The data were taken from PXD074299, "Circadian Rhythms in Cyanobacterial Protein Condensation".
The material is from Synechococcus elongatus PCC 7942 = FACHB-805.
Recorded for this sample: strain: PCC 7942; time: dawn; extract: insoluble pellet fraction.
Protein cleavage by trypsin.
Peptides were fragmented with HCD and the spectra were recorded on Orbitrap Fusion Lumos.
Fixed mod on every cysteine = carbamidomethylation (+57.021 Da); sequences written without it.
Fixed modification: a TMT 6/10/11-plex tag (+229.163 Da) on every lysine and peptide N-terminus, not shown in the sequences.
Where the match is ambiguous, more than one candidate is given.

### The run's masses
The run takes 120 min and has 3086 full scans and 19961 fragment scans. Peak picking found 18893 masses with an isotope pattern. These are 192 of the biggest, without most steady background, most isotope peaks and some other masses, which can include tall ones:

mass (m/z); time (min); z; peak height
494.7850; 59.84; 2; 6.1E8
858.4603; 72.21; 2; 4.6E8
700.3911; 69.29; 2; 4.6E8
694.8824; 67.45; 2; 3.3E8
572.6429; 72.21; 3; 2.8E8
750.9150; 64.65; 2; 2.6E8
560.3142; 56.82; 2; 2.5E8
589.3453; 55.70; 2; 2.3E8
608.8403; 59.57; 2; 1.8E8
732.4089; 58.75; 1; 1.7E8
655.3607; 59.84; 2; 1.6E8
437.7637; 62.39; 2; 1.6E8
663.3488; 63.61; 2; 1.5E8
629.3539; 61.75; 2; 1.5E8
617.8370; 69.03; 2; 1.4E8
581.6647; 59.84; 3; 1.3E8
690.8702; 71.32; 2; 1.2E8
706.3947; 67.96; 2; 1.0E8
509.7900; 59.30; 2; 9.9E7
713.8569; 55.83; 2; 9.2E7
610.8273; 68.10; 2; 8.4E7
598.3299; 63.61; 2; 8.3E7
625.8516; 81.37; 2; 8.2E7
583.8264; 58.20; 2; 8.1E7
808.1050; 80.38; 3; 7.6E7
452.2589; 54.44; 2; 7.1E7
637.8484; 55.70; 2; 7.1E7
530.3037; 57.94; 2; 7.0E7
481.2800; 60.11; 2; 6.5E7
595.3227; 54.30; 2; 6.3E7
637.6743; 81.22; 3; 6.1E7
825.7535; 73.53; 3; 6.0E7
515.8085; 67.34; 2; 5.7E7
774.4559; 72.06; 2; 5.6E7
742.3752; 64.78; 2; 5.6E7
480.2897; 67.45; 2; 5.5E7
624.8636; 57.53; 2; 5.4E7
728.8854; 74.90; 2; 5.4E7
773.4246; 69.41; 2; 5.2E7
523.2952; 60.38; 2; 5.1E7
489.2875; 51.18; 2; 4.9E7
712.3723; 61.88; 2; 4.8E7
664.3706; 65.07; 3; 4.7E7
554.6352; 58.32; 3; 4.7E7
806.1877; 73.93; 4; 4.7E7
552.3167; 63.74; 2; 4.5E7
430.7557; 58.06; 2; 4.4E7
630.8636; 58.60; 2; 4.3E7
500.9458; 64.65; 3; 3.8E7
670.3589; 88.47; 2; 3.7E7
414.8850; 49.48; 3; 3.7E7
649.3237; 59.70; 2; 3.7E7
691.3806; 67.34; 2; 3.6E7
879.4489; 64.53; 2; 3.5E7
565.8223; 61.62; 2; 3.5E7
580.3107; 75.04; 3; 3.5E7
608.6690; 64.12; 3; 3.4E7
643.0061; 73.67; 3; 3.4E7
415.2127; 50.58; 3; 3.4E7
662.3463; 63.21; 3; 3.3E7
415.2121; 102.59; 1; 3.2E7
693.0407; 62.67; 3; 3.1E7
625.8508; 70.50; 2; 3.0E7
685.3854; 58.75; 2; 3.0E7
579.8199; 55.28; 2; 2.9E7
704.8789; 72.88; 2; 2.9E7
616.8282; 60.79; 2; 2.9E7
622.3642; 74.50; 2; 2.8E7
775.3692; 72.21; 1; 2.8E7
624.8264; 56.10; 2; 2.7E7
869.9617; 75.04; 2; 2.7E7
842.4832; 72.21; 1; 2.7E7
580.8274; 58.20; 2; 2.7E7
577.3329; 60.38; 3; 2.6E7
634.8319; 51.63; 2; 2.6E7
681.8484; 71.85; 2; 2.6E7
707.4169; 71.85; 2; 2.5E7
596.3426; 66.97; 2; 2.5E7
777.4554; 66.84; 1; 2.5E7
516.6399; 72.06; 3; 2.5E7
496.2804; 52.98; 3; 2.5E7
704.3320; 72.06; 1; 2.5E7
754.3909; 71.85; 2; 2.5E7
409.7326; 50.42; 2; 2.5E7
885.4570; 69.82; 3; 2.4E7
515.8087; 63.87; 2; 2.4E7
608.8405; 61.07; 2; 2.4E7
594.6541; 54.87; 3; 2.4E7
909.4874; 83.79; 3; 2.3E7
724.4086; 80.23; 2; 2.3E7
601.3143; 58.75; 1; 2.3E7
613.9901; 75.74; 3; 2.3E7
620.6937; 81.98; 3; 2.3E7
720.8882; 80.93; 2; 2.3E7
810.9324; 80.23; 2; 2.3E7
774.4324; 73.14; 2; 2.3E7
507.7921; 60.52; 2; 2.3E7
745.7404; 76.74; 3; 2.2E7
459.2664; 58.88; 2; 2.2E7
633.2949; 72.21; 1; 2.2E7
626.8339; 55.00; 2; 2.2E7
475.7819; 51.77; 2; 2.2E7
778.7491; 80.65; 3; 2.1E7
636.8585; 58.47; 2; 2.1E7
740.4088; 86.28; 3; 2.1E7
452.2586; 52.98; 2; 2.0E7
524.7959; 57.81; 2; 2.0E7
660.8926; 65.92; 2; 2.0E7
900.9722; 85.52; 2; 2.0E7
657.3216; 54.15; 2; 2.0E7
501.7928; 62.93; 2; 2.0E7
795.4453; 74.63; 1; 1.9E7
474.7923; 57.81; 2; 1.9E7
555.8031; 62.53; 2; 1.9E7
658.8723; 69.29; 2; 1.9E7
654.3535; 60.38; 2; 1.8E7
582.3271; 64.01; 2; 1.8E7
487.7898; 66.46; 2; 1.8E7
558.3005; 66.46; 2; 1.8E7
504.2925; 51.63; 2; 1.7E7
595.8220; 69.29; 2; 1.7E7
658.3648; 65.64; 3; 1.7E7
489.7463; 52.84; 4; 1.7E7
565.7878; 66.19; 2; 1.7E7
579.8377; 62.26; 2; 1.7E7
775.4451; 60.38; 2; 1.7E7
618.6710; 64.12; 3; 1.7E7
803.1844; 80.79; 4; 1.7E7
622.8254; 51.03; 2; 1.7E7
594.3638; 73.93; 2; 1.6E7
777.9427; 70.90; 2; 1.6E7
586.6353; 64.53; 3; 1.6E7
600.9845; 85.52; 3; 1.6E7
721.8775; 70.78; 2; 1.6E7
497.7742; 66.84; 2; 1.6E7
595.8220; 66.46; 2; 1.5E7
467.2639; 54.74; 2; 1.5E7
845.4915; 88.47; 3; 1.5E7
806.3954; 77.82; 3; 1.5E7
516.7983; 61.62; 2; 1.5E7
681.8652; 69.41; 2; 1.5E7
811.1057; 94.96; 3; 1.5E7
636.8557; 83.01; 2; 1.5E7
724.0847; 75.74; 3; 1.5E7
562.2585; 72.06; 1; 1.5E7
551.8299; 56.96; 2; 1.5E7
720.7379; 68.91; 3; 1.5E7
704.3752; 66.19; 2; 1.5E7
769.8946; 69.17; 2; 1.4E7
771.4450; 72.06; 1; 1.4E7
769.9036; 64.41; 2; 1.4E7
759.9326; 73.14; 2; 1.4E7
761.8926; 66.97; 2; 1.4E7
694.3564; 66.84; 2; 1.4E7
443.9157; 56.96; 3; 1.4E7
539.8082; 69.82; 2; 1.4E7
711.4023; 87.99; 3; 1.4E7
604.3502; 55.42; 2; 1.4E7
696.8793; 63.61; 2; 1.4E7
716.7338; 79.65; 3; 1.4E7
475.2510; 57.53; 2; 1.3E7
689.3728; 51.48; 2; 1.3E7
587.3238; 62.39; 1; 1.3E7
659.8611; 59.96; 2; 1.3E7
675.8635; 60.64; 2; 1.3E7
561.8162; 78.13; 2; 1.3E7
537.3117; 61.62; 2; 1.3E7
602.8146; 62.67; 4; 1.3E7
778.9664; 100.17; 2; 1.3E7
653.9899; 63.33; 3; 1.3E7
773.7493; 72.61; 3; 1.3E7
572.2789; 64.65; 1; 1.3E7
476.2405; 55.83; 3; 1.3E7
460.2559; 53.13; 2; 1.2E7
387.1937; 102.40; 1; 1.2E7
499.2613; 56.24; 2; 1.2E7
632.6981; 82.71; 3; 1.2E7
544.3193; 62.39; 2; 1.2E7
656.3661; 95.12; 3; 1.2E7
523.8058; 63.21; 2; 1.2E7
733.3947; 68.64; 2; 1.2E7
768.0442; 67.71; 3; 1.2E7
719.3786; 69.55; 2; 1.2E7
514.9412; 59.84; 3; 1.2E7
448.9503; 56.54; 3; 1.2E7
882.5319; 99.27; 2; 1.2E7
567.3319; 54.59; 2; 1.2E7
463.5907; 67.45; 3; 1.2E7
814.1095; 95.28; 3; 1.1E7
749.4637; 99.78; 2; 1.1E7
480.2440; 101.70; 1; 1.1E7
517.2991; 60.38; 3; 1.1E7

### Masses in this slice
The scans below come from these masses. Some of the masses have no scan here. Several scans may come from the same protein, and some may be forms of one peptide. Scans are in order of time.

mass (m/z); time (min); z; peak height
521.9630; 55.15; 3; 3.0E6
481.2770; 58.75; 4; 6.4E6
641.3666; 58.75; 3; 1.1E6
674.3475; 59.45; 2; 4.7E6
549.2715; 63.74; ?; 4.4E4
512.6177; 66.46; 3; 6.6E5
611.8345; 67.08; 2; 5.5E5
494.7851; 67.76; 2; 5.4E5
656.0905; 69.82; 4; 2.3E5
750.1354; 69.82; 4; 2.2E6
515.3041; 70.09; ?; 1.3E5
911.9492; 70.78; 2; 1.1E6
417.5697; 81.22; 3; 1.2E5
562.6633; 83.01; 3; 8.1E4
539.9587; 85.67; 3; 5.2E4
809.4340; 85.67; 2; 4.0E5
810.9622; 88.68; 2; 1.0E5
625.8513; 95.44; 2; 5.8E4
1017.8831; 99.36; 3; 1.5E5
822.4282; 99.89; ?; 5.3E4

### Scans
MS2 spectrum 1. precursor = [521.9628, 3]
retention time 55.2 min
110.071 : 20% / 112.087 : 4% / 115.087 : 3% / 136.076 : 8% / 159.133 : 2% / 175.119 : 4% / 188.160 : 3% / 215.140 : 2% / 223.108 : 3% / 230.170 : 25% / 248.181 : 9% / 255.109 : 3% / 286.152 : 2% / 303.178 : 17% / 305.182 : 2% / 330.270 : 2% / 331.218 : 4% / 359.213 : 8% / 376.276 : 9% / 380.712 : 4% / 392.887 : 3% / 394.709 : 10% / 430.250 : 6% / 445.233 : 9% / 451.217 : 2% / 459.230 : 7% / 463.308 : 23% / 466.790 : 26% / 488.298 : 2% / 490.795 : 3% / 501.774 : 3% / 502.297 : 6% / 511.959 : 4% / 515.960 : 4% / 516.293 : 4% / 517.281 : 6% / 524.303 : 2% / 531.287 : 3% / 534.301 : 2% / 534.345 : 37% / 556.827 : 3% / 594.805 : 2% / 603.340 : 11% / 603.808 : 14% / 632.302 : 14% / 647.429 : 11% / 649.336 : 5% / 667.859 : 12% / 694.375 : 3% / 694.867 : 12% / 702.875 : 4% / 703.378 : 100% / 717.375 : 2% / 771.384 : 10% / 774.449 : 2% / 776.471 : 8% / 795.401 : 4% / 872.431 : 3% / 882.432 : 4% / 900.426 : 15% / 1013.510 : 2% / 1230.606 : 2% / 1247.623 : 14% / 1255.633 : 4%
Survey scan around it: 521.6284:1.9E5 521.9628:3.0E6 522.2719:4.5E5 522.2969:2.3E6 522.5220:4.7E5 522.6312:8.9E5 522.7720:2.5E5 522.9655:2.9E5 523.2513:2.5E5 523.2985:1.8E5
Plausible peptides:
#1 EASDREIASK (secure)
From: Iron transport system substrate-binding protein (Synpcc7942_1409, Q31ND0)
Peak identities:
m/z 534.345: y3
m/z 466.790: y6++
m/z 230.170: tag ion
m/z 463.308: y2
m/z 900.426: b6-NH3
m/z 632.302: b4
m/z 603.340: y9++
m/z 647.429: y4
m/z 394.709: b5++
m/z 771.384: b5-NH3
m/z 376.276: y1
m/z 359.213: b1
m/z 776.471: y5
m/z 459.230: b6++
m/z 517.281: b3
m/z 430.250: b2
m/z 516.293: parent-NH3+++
m/z 515.960: parent-H2O+++
m/z 112.087: imm. R-NH3
m/z 331.218: a1
m/z 594.805: b9++
m/z 524.303: y7++
m/z 1013.510: b7-NH3

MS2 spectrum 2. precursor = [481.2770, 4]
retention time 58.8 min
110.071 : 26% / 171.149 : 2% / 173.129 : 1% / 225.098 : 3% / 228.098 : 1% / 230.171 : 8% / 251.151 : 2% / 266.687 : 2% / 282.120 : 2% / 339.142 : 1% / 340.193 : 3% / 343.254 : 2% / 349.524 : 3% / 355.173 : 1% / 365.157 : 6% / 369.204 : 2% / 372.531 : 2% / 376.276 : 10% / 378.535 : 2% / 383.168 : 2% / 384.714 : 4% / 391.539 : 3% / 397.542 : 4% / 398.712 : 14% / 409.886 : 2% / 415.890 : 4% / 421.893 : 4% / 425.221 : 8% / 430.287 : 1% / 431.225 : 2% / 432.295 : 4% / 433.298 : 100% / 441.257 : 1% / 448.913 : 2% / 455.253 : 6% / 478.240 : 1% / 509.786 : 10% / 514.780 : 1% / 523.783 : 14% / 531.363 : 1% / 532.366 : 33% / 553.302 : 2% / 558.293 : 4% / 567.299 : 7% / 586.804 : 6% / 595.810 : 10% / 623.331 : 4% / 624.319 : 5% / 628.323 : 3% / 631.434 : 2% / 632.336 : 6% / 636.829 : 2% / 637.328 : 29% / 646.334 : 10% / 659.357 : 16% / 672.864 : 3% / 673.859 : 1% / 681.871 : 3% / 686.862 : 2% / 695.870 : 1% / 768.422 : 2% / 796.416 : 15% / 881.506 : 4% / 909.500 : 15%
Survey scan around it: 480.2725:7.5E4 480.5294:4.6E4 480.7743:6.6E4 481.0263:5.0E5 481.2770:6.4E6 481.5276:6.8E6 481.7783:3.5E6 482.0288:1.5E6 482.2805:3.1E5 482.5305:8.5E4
Plausible peptides:
#1 LSGGDHLHSGTVVGK (secure)
From: Ribulose bisphosphate carboxylase large chain (cbbL, Q31NB3)
Peak identities:
m/z 433.298: y2
m/z 532.366: y3
m/z 637.328: b11-H2O++
m/z 110.071: imm. H
m/z 659.357: b5
m/z 909.500: b7
m/z 796.416: b6
m/z 523.783: b8++
m/z 398.712: b6++
m/z 376.276: y1
m/z 646.334: b11++
m/z 595.810: b10++
m/z 230.171: tag ion
m/z 567.299: b9++
m/z 455.253: b7++
m/z 586.804: b10-H2O++
m/z 397.542: b10+++
m/z 558.293: b9-H2O++
m/z 881.506: a7
m/z 225.098: int(HS)
m/z 349.524: b8+++
m/z 378.535: b9+++
m/z 686.862: b12-H2O++
m/z 343.254: b1
m/z 383.168: int(HSGT)
m/z 768.422: a6
m/z 282.120: int(HSG)
m/z 431.225: b11+++
m/z 251.151: int(HL)
m/z 266.687: y3++
m/z 631.434: y4
m/z 695.870: b12++
m/z 514.780: b8-H2O++
m/z 430.287: b2

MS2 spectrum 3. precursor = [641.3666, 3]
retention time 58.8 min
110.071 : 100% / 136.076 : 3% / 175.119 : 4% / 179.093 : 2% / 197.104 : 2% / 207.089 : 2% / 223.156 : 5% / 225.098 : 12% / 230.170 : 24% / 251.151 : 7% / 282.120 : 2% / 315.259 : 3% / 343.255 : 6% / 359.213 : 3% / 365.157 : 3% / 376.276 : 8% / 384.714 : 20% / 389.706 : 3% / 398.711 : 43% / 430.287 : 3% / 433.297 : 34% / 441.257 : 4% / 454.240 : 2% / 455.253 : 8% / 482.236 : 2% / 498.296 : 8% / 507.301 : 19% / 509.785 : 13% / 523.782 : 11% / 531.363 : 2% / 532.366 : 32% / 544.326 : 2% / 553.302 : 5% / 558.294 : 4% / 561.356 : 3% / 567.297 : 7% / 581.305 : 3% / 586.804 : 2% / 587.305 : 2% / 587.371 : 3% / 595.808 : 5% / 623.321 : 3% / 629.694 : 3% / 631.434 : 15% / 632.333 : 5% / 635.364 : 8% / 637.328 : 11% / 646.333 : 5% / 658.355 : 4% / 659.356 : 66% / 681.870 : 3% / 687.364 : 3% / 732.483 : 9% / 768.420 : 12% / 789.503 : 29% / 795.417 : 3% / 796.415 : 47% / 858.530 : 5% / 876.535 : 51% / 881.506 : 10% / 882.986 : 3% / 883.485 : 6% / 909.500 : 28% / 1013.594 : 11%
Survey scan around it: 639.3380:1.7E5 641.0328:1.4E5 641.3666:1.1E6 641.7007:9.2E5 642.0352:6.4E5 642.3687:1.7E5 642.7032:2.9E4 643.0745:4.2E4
The same neutral mass as scan 2, at another charge and at about the same time. Recurring here: that scan's b8++, b9++, b10++, b11++, y1, y2, y3 and y4.
Plausible peptides:
#1 LSGGDHLHSGTVVGK (secure)
From: Ribulose bisphosphate carboxylase large chain (cbbL, Q31NB3)
Peak identities:
m/z 110.071: imm. H
m/z 659.356: b5
m/z 876.535: y7
m/z 796.415: b6
m/z 398.711: b6++
m/z 433.297: y2
m/z 532.366: y3
m/z 789.503: y6
m/z 909.500: b7
m/z 230.170: tag ion
m/z 507.301: y8++
m/z 631.434: y4
m/z 225.098: int(HS)
m/z 768.420: a6
m/z 1013.594: y8
m/z 523.782: b8++
m/z 637.328: b11-H2O++
m/z 881.506: a7
m/z 732.483: y5
m/z 635.364: parent-H2O+++
m/z 498.296: y8-H2O++
m/z 455.253: b7++
m/z 376.276: y1
m/z 251.151: int(HL)
m/z 567.297: b9++
m/z 343.255: b1
m/z 646.333: b11++
m/z 858.530: y7-H2O
m/z 223.156: int(HL-CO)
m/z 595.808: b10++
m/z 558.294: b9-H2O++
m/z 315.259: a1
m/z 430.287: b2
m/z 389.706: b6-H2O++
m/z 587.305: b10-H2O++ M+1
m/z 282.120: int(HSG)
m/z 207.089: int(HS-H2O)
m/z 544.326: b4
m/z 197.104: int(HS-CO)
m/z 586.804: b10-H2O++

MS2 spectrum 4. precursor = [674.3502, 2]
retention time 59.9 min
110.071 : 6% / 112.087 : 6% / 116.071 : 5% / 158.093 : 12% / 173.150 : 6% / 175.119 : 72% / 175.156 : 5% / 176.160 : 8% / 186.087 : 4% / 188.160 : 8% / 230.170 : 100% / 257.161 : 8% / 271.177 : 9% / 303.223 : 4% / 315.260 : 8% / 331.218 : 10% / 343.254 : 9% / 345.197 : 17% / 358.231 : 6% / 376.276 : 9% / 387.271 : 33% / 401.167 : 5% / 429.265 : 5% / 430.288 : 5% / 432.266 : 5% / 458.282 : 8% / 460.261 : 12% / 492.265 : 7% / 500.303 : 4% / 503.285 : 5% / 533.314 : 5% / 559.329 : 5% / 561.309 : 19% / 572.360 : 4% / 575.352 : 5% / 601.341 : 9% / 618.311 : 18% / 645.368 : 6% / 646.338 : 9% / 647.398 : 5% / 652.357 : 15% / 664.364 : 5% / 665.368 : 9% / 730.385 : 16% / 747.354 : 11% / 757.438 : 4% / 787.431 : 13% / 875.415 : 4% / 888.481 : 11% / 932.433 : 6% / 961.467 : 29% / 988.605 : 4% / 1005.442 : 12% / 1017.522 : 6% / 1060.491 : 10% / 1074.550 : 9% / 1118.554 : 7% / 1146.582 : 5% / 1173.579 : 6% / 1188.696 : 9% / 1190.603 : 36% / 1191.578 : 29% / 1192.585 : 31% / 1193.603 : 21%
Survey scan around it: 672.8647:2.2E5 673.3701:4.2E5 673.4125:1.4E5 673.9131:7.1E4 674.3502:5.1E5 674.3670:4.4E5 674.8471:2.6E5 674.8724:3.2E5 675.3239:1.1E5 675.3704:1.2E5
Plausible peptides:
#1 LCDEQGQLR (secure)
From: Uncharacterized protein (Synpcc7942_1781, Q31MA8)
Peak identities:
m/z 230.170: tag ion
m/z 175.119: y1
m/z 618.311: b3
m/z 730.385: y6
m/z 158.093: y1-NH3
m/z 1005.442: y8
m/z 747.354: b4
m/z 1060.491: b7
m/z 343.254: b1
m/z 601.341: y5
m/z 271.177: y2-NH3
m/z 315.260: a1
m/z 932.433: b6
m/z 112.087: imm. R-NH3
m/z 1173.579: b8
m/z 503.285: b2
m/z 875.415: b5
Further peaks fit a co-eluting peptide: TETPTSDLVR/2 at m/z 674.37, with y3 387.271, b2 460.261, b3 561.309, y7 787.431, y8 888.481, b7 961.467, y9 1017.522, b8 1074.550

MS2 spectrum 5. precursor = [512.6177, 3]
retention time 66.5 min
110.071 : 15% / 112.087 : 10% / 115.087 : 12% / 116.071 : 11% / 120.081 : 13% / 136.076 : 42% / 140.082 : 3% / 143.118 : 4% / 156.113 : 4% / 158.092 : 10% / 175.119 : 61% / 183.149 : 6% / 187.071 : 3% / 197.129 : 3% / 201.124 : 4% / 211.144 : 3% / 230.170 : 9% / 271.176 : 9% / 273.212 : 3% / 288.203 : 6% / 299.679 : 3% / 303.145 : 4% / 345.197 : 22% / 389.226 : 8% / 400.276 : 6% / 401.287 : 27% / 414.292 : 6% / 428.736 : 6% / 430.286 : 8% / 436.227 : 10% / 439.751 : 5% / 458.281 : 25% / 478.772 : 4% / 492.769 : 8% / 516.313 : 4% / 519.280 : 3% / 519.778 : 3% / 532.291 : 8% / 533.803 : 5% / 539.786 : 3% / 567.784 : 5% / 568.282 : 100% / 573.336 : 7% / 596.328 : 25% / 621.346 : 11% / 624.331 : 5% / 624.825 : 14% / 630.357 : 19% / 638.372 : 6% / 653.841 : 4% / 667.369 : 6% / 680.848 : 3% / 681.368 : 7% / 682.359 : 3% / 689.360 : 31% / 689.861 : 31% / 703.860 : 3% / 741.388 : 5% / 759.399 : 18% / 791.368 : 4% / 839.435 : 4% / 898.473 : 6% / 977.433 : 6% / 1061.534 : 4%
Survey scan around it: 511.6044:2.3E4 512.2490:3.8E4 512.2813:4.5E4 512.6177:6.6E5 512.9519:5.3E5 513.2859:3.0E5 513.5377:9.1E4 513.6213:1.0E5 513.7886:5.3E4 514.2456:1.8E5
Plausible peptides:
#1 DLYREGGDILR (secure)
From: Ribulose bisphosphate carboxylase large chain (cbbL, Q31NB3)
Peak identities:
m/z 568.282: b8++
m/z 175.119: y1
m/z 136.076: imm. Y
m/z 401.287: y3
m/z 596.328: y10++
m/z 458.281: b2
m/z 345.197: b1
m/z 630.357: y6
m/z 759.399: y7
m/z 624.825: b9++
m/z 621.346: b3
m/z 112.087: imm. R-NH3
m/z 158.092: y1-NH3
m/z 271.176: y2-NH3
m/z 230.170: tag ion
m/z 430.286: a2
m/z 389.226: b4++
m/z 573.336: y5
m/z 681.368: b10++
m/z 898.473: y8-NH3
m/z 288.203: y2
m/z 741.388: y7-H2O
m/z 516.313: y4
m/z 1061.534: y9-NH3
m/z 187.071: int(EG)
m/z 539.786: y9++

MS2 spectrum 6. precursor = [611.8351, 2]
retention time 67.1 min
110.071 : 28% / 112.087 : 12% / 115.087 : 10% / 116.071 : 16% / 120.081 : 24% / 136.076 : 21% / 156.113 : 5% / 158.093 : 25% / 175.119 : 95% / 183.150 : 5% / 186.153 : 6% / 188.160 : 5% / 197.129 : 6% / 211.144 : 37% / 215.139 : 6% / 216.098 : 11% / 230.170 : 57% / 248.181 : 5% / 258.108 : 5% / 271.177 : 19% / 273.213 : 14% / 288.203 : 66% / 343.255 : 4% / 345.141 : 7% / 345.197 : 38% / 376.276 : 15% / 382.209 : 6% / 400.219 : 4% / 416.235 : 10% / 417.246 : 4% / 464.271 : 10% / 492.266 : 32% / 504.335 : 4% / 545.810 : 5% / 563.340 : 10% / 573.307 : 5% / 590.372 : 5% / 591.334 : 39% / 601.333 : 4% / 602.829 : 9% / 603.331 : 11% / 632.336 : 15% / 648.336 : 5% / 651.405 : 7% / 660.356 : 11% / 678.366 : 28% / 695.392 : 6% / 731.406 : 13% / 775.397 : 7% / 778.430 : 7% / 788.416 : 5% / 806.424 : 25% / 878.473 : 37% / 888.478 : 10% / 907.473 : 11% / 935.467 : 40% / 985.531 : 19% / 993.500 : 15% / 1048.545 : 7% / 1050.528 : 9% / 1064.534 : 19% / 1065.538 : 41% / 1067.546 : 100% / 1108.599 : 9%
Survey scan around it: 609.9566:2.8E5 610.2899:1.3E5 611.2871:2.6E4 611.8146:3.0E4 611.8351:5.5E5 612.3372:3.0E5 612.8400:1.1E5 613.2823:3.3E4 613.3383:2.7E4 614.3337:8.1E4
Plausible peptides:
#1 DFVSQELR (secure)
From: Photosystem II D2 protein (psbD1, P11005) (or a close relative)
Peak identities:
m/z 175.119: y1
m/z 288.203: y2
m/z 230.170: tag ion
m/z 935.467: b6
m/z 591.334: b3
m/z 345.197: b1
m/z 878.473: y7
m/z 492.266: b2
m/z 678.366: b4
m/z 158.093: y1-NH3
m/z 806.424: b5
m/z 120.081: imm. F
m/z 271.177: y2-NH3
m/z 632.336: y5
m/z 731.406: y6
m/z 112.087: imm. R-NH3
m/z 907.473: a6
m/z 660.356: b4-H2O
m/z 216.098: int(SQ)
m/z 603.331: parent-H2O++ M+1
m/z 464.271: a2
m/z 563.340: a3
m/z 602.829: parent-H2O++
m/z 778.430: a5
m/z 345.141: int(SQE)
m/z 1048.545: b7
m/z 788.416: b5-H2O
m/z 258.108: int(QE)
m/z 400.219: y3-NH3
m/z 417.246: y3

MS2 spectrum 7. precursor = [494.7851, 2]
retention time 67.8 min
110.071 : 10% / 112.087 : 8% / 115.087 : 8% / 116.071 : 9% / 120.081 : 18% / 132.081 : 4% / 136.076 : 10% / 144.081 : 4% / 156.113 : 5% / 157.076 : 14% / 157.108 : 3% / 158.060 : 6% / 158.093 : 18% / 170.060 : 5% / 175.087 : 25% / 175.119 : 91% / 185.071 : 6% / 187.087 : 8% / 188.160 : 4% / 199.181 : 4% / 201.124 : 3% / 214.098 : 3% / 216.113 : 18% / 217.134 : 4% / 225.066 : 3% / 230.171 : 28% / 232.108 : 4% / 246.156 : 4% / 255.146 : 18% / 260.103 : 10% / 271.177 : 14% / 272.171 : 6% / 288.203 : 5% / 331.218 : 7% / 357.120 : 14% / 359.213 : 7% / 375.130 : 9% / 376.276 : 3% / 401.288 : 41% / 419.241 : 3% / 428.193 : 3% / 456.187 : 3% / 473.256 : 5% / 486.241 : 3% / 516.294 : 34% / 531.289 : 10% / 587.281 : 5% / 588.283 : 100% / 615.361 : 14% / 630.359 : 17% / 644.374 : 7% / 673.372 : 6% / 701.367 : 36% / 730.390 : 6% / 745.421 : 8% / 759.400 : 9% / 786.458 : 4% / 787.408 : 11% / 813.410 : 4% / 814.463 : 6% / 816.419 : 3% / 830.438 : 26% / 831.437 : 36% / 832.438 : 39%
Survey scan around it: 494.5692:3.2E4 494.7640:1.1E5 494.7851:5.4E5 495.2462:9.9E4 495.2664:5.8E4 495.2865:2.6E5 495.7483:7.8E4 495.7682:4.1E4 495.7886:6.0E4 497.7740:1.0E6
Against scan 5, the neutral mass is about 547.28 Da lighter. Recurring here: that scan's y1, y2, y3 and y6.
Plausible peptides:
#1 EGGDILR (secure)
From: Ribulose bisphosphate carboxylase large chain (cbbL, Q31NB3)
Peak identities:
m/z 588.283: b4
m/z 175.119: y1
m/z 401.288: y3
m/z 701.367: b5
m/z 230.171: tag ion
m/z 158.093: y1-NH3
m/z 630.359: y6
m/z 271.177: y2-NH3
m/z 112.087: imm. R-NH3
m/z 359.213: b1
m/z 331.218: a1
m/z 673.372: a5
m/z 288.203: y2
m/z 473.256: b3
m/z 157.108: y1-H2O

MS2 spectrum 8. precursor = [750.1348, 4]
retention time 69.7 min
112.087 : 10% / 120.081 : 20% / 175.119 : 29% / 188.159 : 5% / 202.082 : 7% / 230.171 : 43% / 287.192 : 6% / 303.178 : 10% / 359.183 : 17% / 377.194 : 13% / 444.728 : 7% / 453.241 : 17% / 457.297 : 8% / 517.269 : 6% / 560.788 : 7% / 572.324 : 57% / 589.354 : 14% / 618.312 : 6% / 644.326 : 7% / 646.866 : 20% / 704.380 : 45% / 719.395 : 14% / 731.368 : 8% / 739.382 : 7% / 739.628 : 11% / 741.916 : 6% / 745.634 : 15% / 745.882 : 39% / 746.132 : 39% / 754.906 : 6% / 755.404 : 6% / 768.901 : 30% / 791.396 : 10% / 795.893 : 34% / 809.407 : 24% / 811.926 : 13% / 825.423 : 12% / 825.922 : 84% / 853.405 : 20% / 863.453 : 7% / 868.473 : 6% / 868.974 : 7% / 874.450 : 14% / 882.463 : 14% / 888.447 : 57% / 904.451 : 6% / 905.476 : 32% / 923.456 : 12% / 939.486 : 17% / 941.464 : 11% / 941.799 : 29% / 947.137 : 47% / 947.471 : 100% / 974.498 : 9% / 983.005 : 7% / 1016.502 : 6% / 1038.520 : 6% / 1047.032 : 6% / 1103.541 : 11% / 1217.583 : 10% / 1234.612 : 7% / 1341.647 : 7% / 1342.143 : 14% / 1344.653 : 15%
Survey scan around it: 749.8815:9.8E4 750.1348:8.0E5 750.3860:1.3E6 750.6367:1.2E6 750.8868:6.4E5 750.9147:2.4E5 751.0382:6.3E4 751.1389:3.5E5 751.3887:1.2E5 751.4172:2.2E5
Plausible peptides:
#1 GGLDFTKDDENINSQPFQRW[Oxidation]R (probable)
From: Ribulose bisphosphate carboxylase large chain (cbbL, Q31NB3)
Peak identities:
m/z 825.922: b11++
m/z 888.447: y6-NH3
m/z 572.324: b4
m/z 704.380: b9++
m/z 230.171: tag ion
m/z 745.882: parent-NH3++++
m/z 746.132: parent-NH3++++ M+1
m/z 795.893: y12++
m/z 905.476: y6
m/z 768.901: b10++
m/z 175.119: y1
m/z 809.407: y17+++
m/z 646.866: b8++
m/z 853.405: y13++
m/z 120.081: imm. F
m/z 359.183: y2-H2O
m/z 939.486: b13++
m/z 453.241: y6++
m/z 745.634: parent-H2O++++
m/z 874.450: b19+++
m/z 589.354: b7++
m/z 719.395: b5
m/z 882.463: b12++
m/z 377.194: y2
m/z 1103.541: y8-NH3
m/z 1217.583: y9-NH3
m/z 112.087: imm. R-NH3
m/z 791.396: y5-NH3
m/z 974.498: b14-NH3++
m/z 457.297: b3
m/z 731.368: y11++
m/z 444.728: y6-NH3++
m/z 1234.612: y9
m/z 983.005: b14++
m/z 202.082: int(NS)
m/z 644.326: y4-NH3
m/z 560.788: y8++
m/z 517.269: y7++
m/z 904.451: y20+++
m/z 287.192: b1
m/z 1047.032: b15++
m/z 1016.502: y7-NH3
m/z 1038.520: b15-NH3++

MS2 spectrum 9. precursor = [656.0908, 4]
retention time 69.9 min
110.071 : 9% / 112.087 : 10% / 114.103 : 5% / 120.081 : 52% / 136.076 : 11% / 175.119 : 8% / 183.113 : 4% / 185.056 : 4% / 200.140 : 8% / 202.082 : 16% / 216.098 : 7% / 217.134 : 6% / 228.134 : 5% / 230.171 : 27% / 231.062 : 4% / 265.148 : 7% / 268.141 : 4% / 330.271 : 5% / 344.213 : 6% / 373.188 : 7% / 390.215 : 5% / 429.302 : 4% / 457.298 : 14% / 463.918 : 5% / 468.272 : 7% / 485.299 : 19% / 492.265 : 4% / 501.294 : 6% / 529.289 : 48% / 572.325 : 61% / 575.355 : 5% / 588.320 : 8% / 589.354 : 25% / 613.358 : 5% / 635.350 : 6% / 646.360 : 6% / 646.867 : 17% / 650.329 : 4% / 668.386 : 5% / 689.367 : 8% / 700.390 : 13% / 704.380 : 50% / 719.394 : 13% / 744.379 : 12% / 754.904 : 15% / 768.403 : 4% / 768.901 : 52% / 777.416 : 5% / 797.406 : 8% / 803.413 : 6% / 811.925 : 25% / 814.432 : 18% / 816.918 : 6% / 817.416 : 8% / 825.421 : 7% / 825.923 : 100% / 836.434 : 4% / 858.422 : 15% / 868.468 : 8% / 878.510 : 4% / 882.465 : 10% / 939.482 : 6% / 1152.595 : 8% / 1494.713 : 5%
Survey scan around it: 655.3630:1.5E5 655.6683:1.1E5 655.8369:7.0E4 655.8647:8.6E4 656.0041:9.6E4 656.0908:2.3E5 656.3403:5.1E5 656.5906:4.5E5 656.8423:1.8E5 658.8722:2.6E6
Plausible peptides: no confident match

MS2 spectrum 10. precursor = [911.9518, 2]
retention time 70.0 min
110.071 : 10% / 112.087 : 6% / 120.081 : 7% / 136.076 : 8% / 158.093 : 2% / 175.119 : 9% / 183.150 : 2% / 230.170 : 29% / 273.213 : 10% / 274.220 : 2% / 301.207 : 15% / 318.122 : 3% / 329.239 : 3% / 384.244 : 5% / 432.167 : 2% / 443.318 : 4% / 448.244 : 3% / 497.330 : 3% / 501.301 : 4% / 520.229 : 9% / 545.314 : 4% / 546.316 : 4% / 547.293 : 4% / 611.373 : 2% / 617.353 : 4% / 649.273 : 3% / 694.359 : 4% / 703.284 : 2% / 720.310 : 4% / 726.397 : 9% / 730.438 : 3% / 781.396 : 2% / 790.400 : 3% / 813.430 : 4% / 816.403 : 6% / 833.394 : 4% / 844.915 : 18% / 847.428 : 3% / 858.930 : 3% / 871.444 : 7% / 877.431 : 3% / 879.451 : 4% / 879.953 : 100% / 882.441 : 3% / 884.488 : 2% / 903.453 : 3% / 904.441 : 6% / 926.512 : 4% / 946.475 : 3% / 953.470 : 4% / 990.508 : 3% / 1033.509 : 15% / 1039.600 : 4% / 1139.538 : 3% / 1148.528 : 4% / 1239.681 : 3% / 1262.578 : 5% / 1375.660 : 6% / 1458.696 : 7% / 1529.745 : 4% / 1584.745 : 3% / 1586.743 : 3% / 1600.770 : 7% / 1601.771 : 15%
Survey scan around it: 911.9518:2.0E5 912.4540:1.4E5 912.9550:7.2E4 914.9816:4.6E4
Plausible peptides:
#1 AM[Oxidation]LNDSILAEANCR (secure)
From: Pentapeptide repeat (Synpcc7942_0521, Q31QW6)
Peak identities:
m/z 879.953: parent-CH4SO++
m/z 230.170: tag ion
m/z 1033.509: y9
m/z 301.207: b1
m/z 273.213: a1
m/z 726.397: b5-CH4SO
m/z 520.229: y4
m/z 175.119: y1
m/z 1458.696: y13-CH4SO
m/z 1375.660: y12
m/z 112.087: imm. R-NH3
m/z 1262.578: y11
m/z 384.244: b2-CH4SO
m/z 813.430: b6-CH4SO
m/z 833.394: y7
m/z 926.512: b7-CH4SO
m/z 720.310: y6
m/z 1039.600: b8-CH4SO
m/z 1148.528: y10
m/z 1239.681: b10-CH4SO
m/z 318.122: y2-NH3
m/z 497.330: b3-CH4SO
m/z 990.508: b7
m/z 946.475: y8
m/z 790.400: b5
m/z 448.244: b2
m/z 877.431: b6
m/z 649.273: y5
m/z 158.093: y1-NH3
m/z 611.373: b4-CH4SO
m/z 703.284: y6-NH3
m/z 274.220: a1 M+1
m/z 432.167: y3-NH3

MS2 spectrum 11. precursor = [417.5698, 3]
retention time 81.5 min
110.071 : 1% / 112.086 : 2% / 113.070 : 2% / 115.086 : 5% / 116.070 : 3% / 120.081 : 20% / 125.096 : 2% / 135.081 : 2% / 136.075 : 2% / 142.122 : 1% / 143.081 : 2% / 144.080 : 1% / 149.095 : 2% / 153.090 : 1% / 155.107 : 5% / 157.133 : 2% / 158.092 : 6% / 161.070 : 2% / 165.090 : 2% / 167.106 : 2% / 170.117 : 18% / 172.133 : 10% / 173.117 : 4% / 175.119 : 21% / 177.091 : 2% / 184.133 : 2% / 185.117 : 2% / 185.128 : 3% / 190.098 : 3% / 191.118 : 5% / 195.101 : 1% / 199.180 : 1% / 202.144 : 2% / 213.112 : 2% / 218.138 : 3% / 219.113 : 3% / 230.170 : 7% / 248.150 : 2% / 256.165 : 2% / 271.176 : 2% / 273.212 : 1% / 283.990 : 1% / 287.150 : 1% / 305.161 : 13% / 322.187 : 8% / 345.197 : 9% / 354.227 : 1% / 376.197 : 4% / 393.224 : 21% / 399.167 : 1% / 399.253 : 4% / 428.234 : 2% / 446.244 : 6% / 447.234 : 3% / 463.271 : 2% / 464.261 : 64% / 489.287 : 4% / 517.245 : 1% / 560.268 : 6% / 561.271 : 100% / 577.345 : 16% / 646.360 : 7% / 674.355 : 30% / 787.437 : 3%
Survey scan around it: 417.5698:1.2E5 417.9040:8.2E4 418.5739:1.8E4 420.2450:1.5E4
Plausible peptides:
#1 DTDLLAAFR (secure)
From: Ribulose bisphosphate carboxylase large chain (cbbL, Q31NB3)
Peak identities:
m/z 561.271: b3
m/z 464.261: y4
m/z 674.355: b4
m/z 175.119: y1
m/z 393.224: y3
m/z 120.081: imm. F
m/z 577.345: y5
m/z 305.161: y2-NH3
m/z 345.197: b1
m/z 322.187: y2
m/z 230.170: tag ion
m/z 646.360: a4
m/z 158.092: y1-NH3
m/z 446.244: b2
m/z 191.118: int(AF-CO)
m/z 115.086: int(AA-CO)
m/z 376.197: y3-NH3
m/z 787.437: b5
m/z 185.128: int(LA)
m/z 219.113: int(AF)
m/z 447.234: y4-NH3
m/z 143.081: int(AA)
m/z 428.234: b2-H2O
m/z 157.133: int(LA-CO)
m/z 112.086: imm. R-NH3
m/z 256.165: int(LAA)

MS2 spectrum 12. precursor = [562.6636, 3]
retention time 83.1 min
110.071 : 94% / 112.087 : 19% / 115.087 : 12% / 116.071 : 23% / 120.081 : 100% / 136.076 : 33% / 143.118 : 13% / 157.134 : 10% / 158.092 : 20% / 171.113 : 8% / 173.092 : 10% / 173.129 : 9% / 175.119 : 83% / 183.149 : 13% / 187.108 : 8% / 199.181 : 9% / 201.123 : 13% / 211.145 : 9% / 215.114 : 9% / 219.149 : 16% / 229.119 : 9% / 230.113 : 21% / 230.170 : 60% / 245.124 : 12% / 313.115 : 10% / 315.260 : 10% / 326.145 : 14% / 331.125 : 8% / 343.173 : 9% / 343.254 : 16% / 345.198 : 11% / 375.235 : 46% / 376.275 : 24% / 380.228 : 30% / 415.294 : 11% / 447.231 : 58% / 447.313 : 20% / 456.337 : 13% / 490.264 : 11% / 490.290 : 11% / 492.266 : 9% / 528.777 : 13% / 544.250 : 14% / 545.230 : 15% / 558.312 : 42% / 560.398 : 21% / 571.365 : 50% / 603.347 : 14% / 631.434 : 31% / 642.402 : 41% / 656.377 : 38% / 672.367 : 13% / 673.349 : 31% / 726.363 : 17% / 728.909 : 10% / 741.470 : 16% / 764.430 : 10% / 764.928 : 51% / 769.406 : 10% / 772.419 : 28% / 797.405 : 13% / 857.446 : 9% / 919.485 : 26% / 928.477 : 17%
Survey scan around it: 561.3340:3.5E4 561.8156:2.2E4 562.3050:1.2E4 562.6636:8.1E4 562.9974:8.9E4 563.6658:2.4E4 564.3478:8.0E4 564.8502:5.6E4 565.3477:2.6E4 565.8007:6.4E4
Plausible peptides:
#1 ILDAVADRLDISR (secure)
From: Beta-ketoacyl-[acyl-carrier-protein] synthase III (fabH, Q31N84)
Peak identities:
m/z 175.119: y1
m/z 230.170: tag ion
m/z 571.365: b3
m/z 375.235: y3
m/z 558.312: y10++
m/z 642.402: b4
m/z 656.377: b10++
m/z 380.228: y6++
m/z 158.092: y1-NH3
m/z 112.087: imm. R-NH3
m/z 928.477: y8-NH3
m/z 741.470: b5
m/z 343.254: b1
m/z 603.347: y5
m/z 456.337: b2
m/z 672.367: y12++
m/z 245.124: y2-NH3
m/z 490.264: y4
m/z 315.260: a1
m/z 343.173: int(ADR)
m/z 857.446: y7-NH3

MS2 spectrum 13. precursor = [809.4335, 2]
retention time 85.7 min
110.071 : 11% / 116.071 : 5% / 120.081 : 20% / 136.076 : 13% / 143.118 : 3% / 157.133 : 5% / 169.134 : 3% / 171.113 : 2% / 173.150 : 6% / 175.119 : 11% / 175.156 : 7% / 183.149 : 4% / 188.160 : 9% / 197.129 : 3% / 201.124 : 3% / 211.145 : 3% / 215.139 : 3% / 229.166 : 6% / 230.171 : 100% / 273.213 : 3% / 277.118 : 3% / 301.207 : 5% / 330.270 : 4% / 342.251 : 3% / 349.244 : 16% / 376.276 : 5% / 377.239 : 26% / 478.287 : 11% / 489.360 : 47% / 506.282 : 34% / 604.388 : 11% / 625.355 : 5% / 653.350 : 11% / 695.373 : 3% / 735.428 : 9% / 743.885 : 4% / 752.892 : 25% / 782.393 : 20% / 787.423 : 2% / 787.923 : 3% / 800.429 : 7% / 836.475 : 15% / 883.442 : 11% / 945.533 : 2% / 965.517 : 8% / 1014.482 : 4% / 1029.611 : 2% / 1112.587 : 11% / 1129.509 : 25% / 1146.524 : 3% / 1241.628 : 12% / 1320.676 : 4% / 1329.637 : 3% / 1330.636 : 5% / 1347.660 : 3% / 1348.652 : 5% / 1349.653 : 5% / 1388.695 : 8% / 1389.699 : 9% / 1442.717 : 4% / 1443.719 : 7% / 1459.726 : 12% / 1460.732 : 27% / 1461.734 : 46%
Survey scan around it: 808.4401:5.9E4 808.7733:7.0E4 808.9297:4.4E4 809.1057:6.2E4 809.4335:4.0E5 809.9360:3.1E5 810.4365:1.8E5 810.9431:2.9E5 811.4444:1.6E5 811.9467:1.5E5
Plausible peptides:
#1 FEFETMDKL (secure)
From: Ribulose bisphosphate carboxylase large chain (cbbL, Q31NB3)
Peak identities:
m/z 230.171: tag ion
m/z 489.360: y2
m/z 506.282: b2
m/z 377.239: b1
m/z 1129.509: b7
m/z 120.081: imm. F
m/z 782.393: b4
m/z 349.244: a1
m/z 836.475: y5
m/z 1241.628: y8
m/z 1112.587: y7
m/z 653.350: b3
m/z 604.388: y3
m/z 883.442: b5
m/z 478.287: a2
m/z 735.428: y4
m/z 965.517: y6
m/z 800.429: parent-H2O++
m/z 625.355: a3
m/z 743.885: b8++
m/z 1014.482: b6
m/z 277.118: int(EF)

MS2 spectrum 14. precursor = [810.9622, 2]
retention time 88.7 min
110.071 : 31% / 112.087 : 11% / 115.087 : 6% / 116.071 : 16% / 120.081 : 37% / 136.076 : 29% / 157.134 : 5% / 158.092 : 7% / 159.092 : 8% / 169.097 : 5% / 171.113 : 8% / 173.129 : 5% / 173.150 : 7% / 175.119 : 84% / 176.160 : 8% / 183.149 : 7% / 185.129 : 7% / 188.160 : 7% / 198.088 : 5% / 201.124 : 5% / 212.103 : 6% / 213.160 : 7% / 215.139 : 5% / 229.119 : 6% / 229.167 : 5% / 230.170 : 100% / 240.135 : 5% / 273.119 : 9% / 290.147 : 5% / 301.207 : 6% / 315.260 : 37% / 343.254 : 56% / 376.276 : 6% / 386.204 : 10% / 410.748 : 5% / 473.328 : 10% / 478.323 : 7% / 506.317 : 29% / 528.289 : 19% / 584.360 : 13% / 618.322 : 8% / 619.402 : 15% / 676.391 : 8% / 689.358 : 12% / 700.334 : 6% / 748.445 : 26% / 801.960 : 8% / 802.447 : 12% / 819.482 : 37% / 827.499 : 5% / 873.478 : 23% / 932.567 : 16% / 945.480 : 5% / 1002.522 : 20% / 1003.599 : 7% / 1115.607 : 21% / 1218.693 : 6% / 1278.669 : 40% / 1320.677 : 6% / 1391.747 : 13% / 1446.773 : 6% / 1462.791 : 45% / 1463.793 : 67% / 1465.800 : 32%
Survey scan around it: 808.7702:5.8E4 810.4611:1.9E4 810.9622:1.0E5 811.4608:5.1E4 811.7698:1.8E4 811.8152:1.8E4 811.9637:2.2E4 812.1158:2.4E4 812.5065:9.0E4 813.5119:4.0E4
Plausible peptides:
#1 LYLEAIASGALDR (secure)
From: Glycosyl transferase (Synpcc7942_2287, Q31KV2)
Peak identities:
m/z 230.170: tag ion
m/z 175.119: y1
m/z 343.254: b1
m/z 1278.669: y12
m/z 315.260: a1
m/z 819.482: b5
m/z 506.317: b2
m/z 136.076: imm. Y
m/z 748.445: b4
m/z 873.478: y9
m/z 1115.607: y11
m/z 1002.522: y10
m/z 932.567: b6
m/z 619.402: b3
m/z 802.447: y8
m/z 689.358: y7
m/z 112.087: imm. R-NH3
m/z 386.204: y3-NH3
m/z 273.119: y2-NH3
m/z 618.322: y6
m/z 801.960: parent-H2O++
m/z 158.092: y1-NH3
m/z 1003.599: b7
m/z 478.323: a2
m/z 185.129: int(AI)
m/z 1218.693: b10
m/z 229.119: int(LD)
m/z 290.147: y2
m/z 157.134: int(AI-CO)
m/z 201.124: int(LD-CO)

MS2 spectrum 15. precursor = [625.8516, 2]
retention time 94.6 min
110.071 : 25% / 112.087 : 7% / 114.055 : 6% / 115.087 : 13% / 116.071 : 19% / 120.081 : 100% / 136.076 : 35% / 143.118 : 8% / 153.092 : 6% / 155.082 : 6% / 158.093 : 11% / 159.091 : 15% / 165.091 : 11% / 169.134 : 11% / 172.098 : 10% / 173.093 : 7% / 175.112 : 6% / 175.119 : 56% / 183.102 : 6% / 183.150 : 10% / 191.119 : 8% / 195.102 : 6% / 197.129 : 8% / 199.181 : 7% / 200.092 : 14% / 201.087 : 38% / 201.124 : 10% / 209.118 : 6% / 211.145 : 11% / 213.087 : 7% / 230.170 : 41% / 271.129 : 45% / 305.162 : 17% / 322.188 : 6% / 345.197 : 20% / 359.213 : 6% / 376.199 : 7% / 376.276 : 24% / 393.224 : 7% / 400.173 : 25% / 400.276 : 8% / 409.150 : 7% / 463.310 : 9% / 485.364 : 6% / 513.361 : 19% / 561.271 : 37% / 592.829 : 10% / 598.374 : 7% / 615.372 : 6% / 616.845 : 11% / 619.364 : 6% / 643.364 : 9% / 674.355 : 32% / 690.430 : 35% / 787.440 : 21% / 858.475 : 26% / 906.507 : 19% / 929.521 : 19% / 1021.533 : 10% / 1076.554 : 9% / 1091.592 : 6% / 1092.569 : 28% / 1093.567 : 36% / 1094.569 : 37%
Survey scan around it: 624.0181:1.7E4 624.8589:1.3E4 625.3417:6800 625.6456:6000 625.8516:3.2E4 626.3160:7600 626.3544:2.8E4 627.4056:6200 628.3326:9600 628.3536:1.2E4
The same neutral mass as scan 11, in a different charge state, but 13 min later. The peaks in common include scan 11's b1, b3, b4, b5, y1, y2 and y3.
Plausible peptides:
#1 DTDLLAAFR (secure)
From: Ribulose bisphosphate carboxylase large chain (cbbL, Q31NB3)
Peak identities:
m/z 120.081: imm. F
m/z 175.119: y1
m/z 230.170: tag ion
m/z 561.271: b3
m/z 690.430: y6
m/z 674.355: b4
m/z 858.475: b6
m/z 787.440: b5
m/z 345.197: b1
m/z 929.521: b7
m/z 906.507: y8
m/z 305.162: y2-NH3
m/z 158.093: y1-NH3
m/z 616.845: parent-H2O++
m/z 112.087: imm. R-NH3
m/z 376.199: y3-NH3
m/z 393.224: y3
m/z 322.188: y2

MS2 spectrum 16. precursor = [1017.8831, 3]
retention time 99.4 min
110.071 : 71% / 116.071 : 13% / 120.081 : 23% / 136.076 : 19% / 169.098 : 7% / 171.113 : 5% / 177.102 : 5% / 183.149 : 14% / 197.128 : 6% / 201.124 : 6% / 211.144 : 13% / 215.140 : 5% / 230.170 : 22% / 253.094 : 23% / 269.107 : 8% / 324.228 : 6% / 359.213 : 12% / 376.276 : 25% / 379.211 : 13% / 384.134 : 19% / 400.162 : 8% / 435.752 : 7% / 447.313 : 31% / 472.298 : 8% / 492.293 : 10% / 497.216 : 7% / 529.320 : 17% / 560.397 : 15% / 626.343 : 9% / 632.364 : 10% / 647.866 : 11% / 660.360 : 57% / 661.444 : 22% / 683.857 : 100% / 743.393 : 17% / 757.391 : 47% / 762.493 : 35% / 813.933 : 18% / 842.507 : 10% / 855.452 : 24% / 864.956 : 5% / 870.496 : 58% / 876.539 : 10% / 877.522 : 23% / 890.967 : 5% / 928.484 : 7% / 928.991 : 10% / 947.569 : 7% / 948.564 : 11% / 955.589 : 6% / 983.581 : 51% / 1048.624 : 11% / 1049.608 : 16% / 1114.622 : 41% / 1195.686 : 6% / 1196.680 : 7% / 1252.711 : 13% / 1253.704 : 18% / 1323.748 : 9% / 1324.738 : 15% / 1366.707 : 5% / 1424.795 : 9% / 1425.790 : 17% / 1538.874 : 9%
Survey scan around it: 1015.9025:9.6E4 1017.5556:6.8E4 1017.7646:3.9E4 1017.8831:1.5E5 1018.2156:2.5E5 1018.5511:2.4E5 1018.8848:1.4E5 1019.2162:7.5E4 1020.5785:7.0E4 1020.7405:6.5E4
Plausible peptides:
#1 ELGMPIIMHDFLTAGFTAN[Deamidated]TTLAK (probable)
From: Ribulose bisphosphate carboxylase large chain (cbbL, Q31NB3)
Peak identities:
m/z 683.857: b10++
m/z 110.071: imm. H
m/z 870.496: b6
m/z 660.360: b4
m/z 983.581: b7
m/z 1114.622: b8
m/z 762.493: y5
m/z 447.313: y2
m/z 376.276: y1
m/z 855.452: b13-H2O++
m/z 253.094: int(HD)
m/z 877.522: y6
m/z 120.081: imm. F
m/z 661.444: y4
m/z 230.170: tag ion
m/z 384.134: int(MHD)
m/z 1253.704: y10
m/z 813.933: b12++
m/z 529.320: b3
m/z 1425.790: y12
m/z 1049.608: y8
m/z 1324.738: y11
m/z 560.397: y3
m/z 183.149: int(PI-CO)
m/z 211.144: int(PI)
m/z 359.213: b1
m/z 948.564: y7
m/z 632.364: a4
m/z 928.991: b15++ M+1
m/z 842.507: a6
m/z 626.343: b9++
m/z 1538.874: y13
m/z 472.298: b2
m/z 269.107: int(MH)
m/z 400.162: int(HDF)
m/z 928.484: b15++
m/z 1196.680: y9
m/z 497.216: int(IMHD)
m/z 197.128: int(LT-H2O)
m/z 955.589: a7
m/z 324.228: int(PII)
m/z 1366.707: b10
m/z 171.113: int(LG)
m/z 890.967: b14-H2O++
m/z 215.140: int(LT)

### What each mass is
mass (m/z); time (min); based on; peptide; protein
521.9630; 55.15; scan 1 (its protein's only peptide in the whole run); EASDREIASK; Iron transport system substrate-binding protein (Q31ND0) (rests on one peptide)
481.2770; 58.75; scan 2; LSGGDHLHSGTVVGK; cbbL
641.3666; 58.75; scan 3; LSGGDHLHSGTVVGK; cbbL
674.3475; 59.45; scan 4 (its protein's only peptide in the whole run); LCDEQGQLR; Uncharacterized protein (Q31MA8) (rests on one peptide)
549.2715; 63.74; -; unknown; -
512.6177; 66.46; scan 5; DLYREGGDILR; cbbL
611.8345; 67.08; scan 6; DFVSQELR; psbD1 (or a close relative)
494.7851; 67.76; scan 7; EGGDILR; cbbL
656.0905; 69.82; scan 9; unknown; -
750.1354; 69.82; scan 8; GGLDFTKDDENINSQPFQRW[Oxidation]R; cbbL
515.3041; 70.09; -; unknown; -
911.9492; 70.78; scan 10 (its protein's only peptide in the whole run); AM[Oxidation]LNDSILAEANCR; Pentapeptide repeat (Q31QW6) (rests on one peptide)
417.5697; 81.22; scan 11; DTDLLAAFR; cbbL
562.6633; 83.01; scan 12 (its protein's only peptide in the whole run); ILDAVADRLDISR; fabH (rests on one peptide)
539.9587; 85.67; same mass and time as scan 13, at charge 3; FEFETMDKL; cbbL
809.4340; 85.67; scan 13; FEFETMDKL; cbbL
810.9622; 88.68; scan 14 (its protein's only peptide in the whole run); LYLEAIASGALDR; Glycosyl transferase (Q31KV2) (rests on one peptide)
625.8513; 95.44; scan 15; DTDLLAAFR; cbbL
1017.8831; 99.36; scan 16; ELGMPIIMHDFLTAGFTAN[Deamidated]TTLAK; cbbL
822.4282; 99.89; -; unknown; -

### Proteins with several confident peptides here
- Scans 2, 3, 5, 7, 8, 11, 13, 15 and 16: 7 peptides of Ribulose bisphosphate carboxylase large chain (cbbL, Q31NB3). These scans cover residues 30-38, 192-212, 256-279, 317-331, 433-443 and 464-472 of its 472 residues.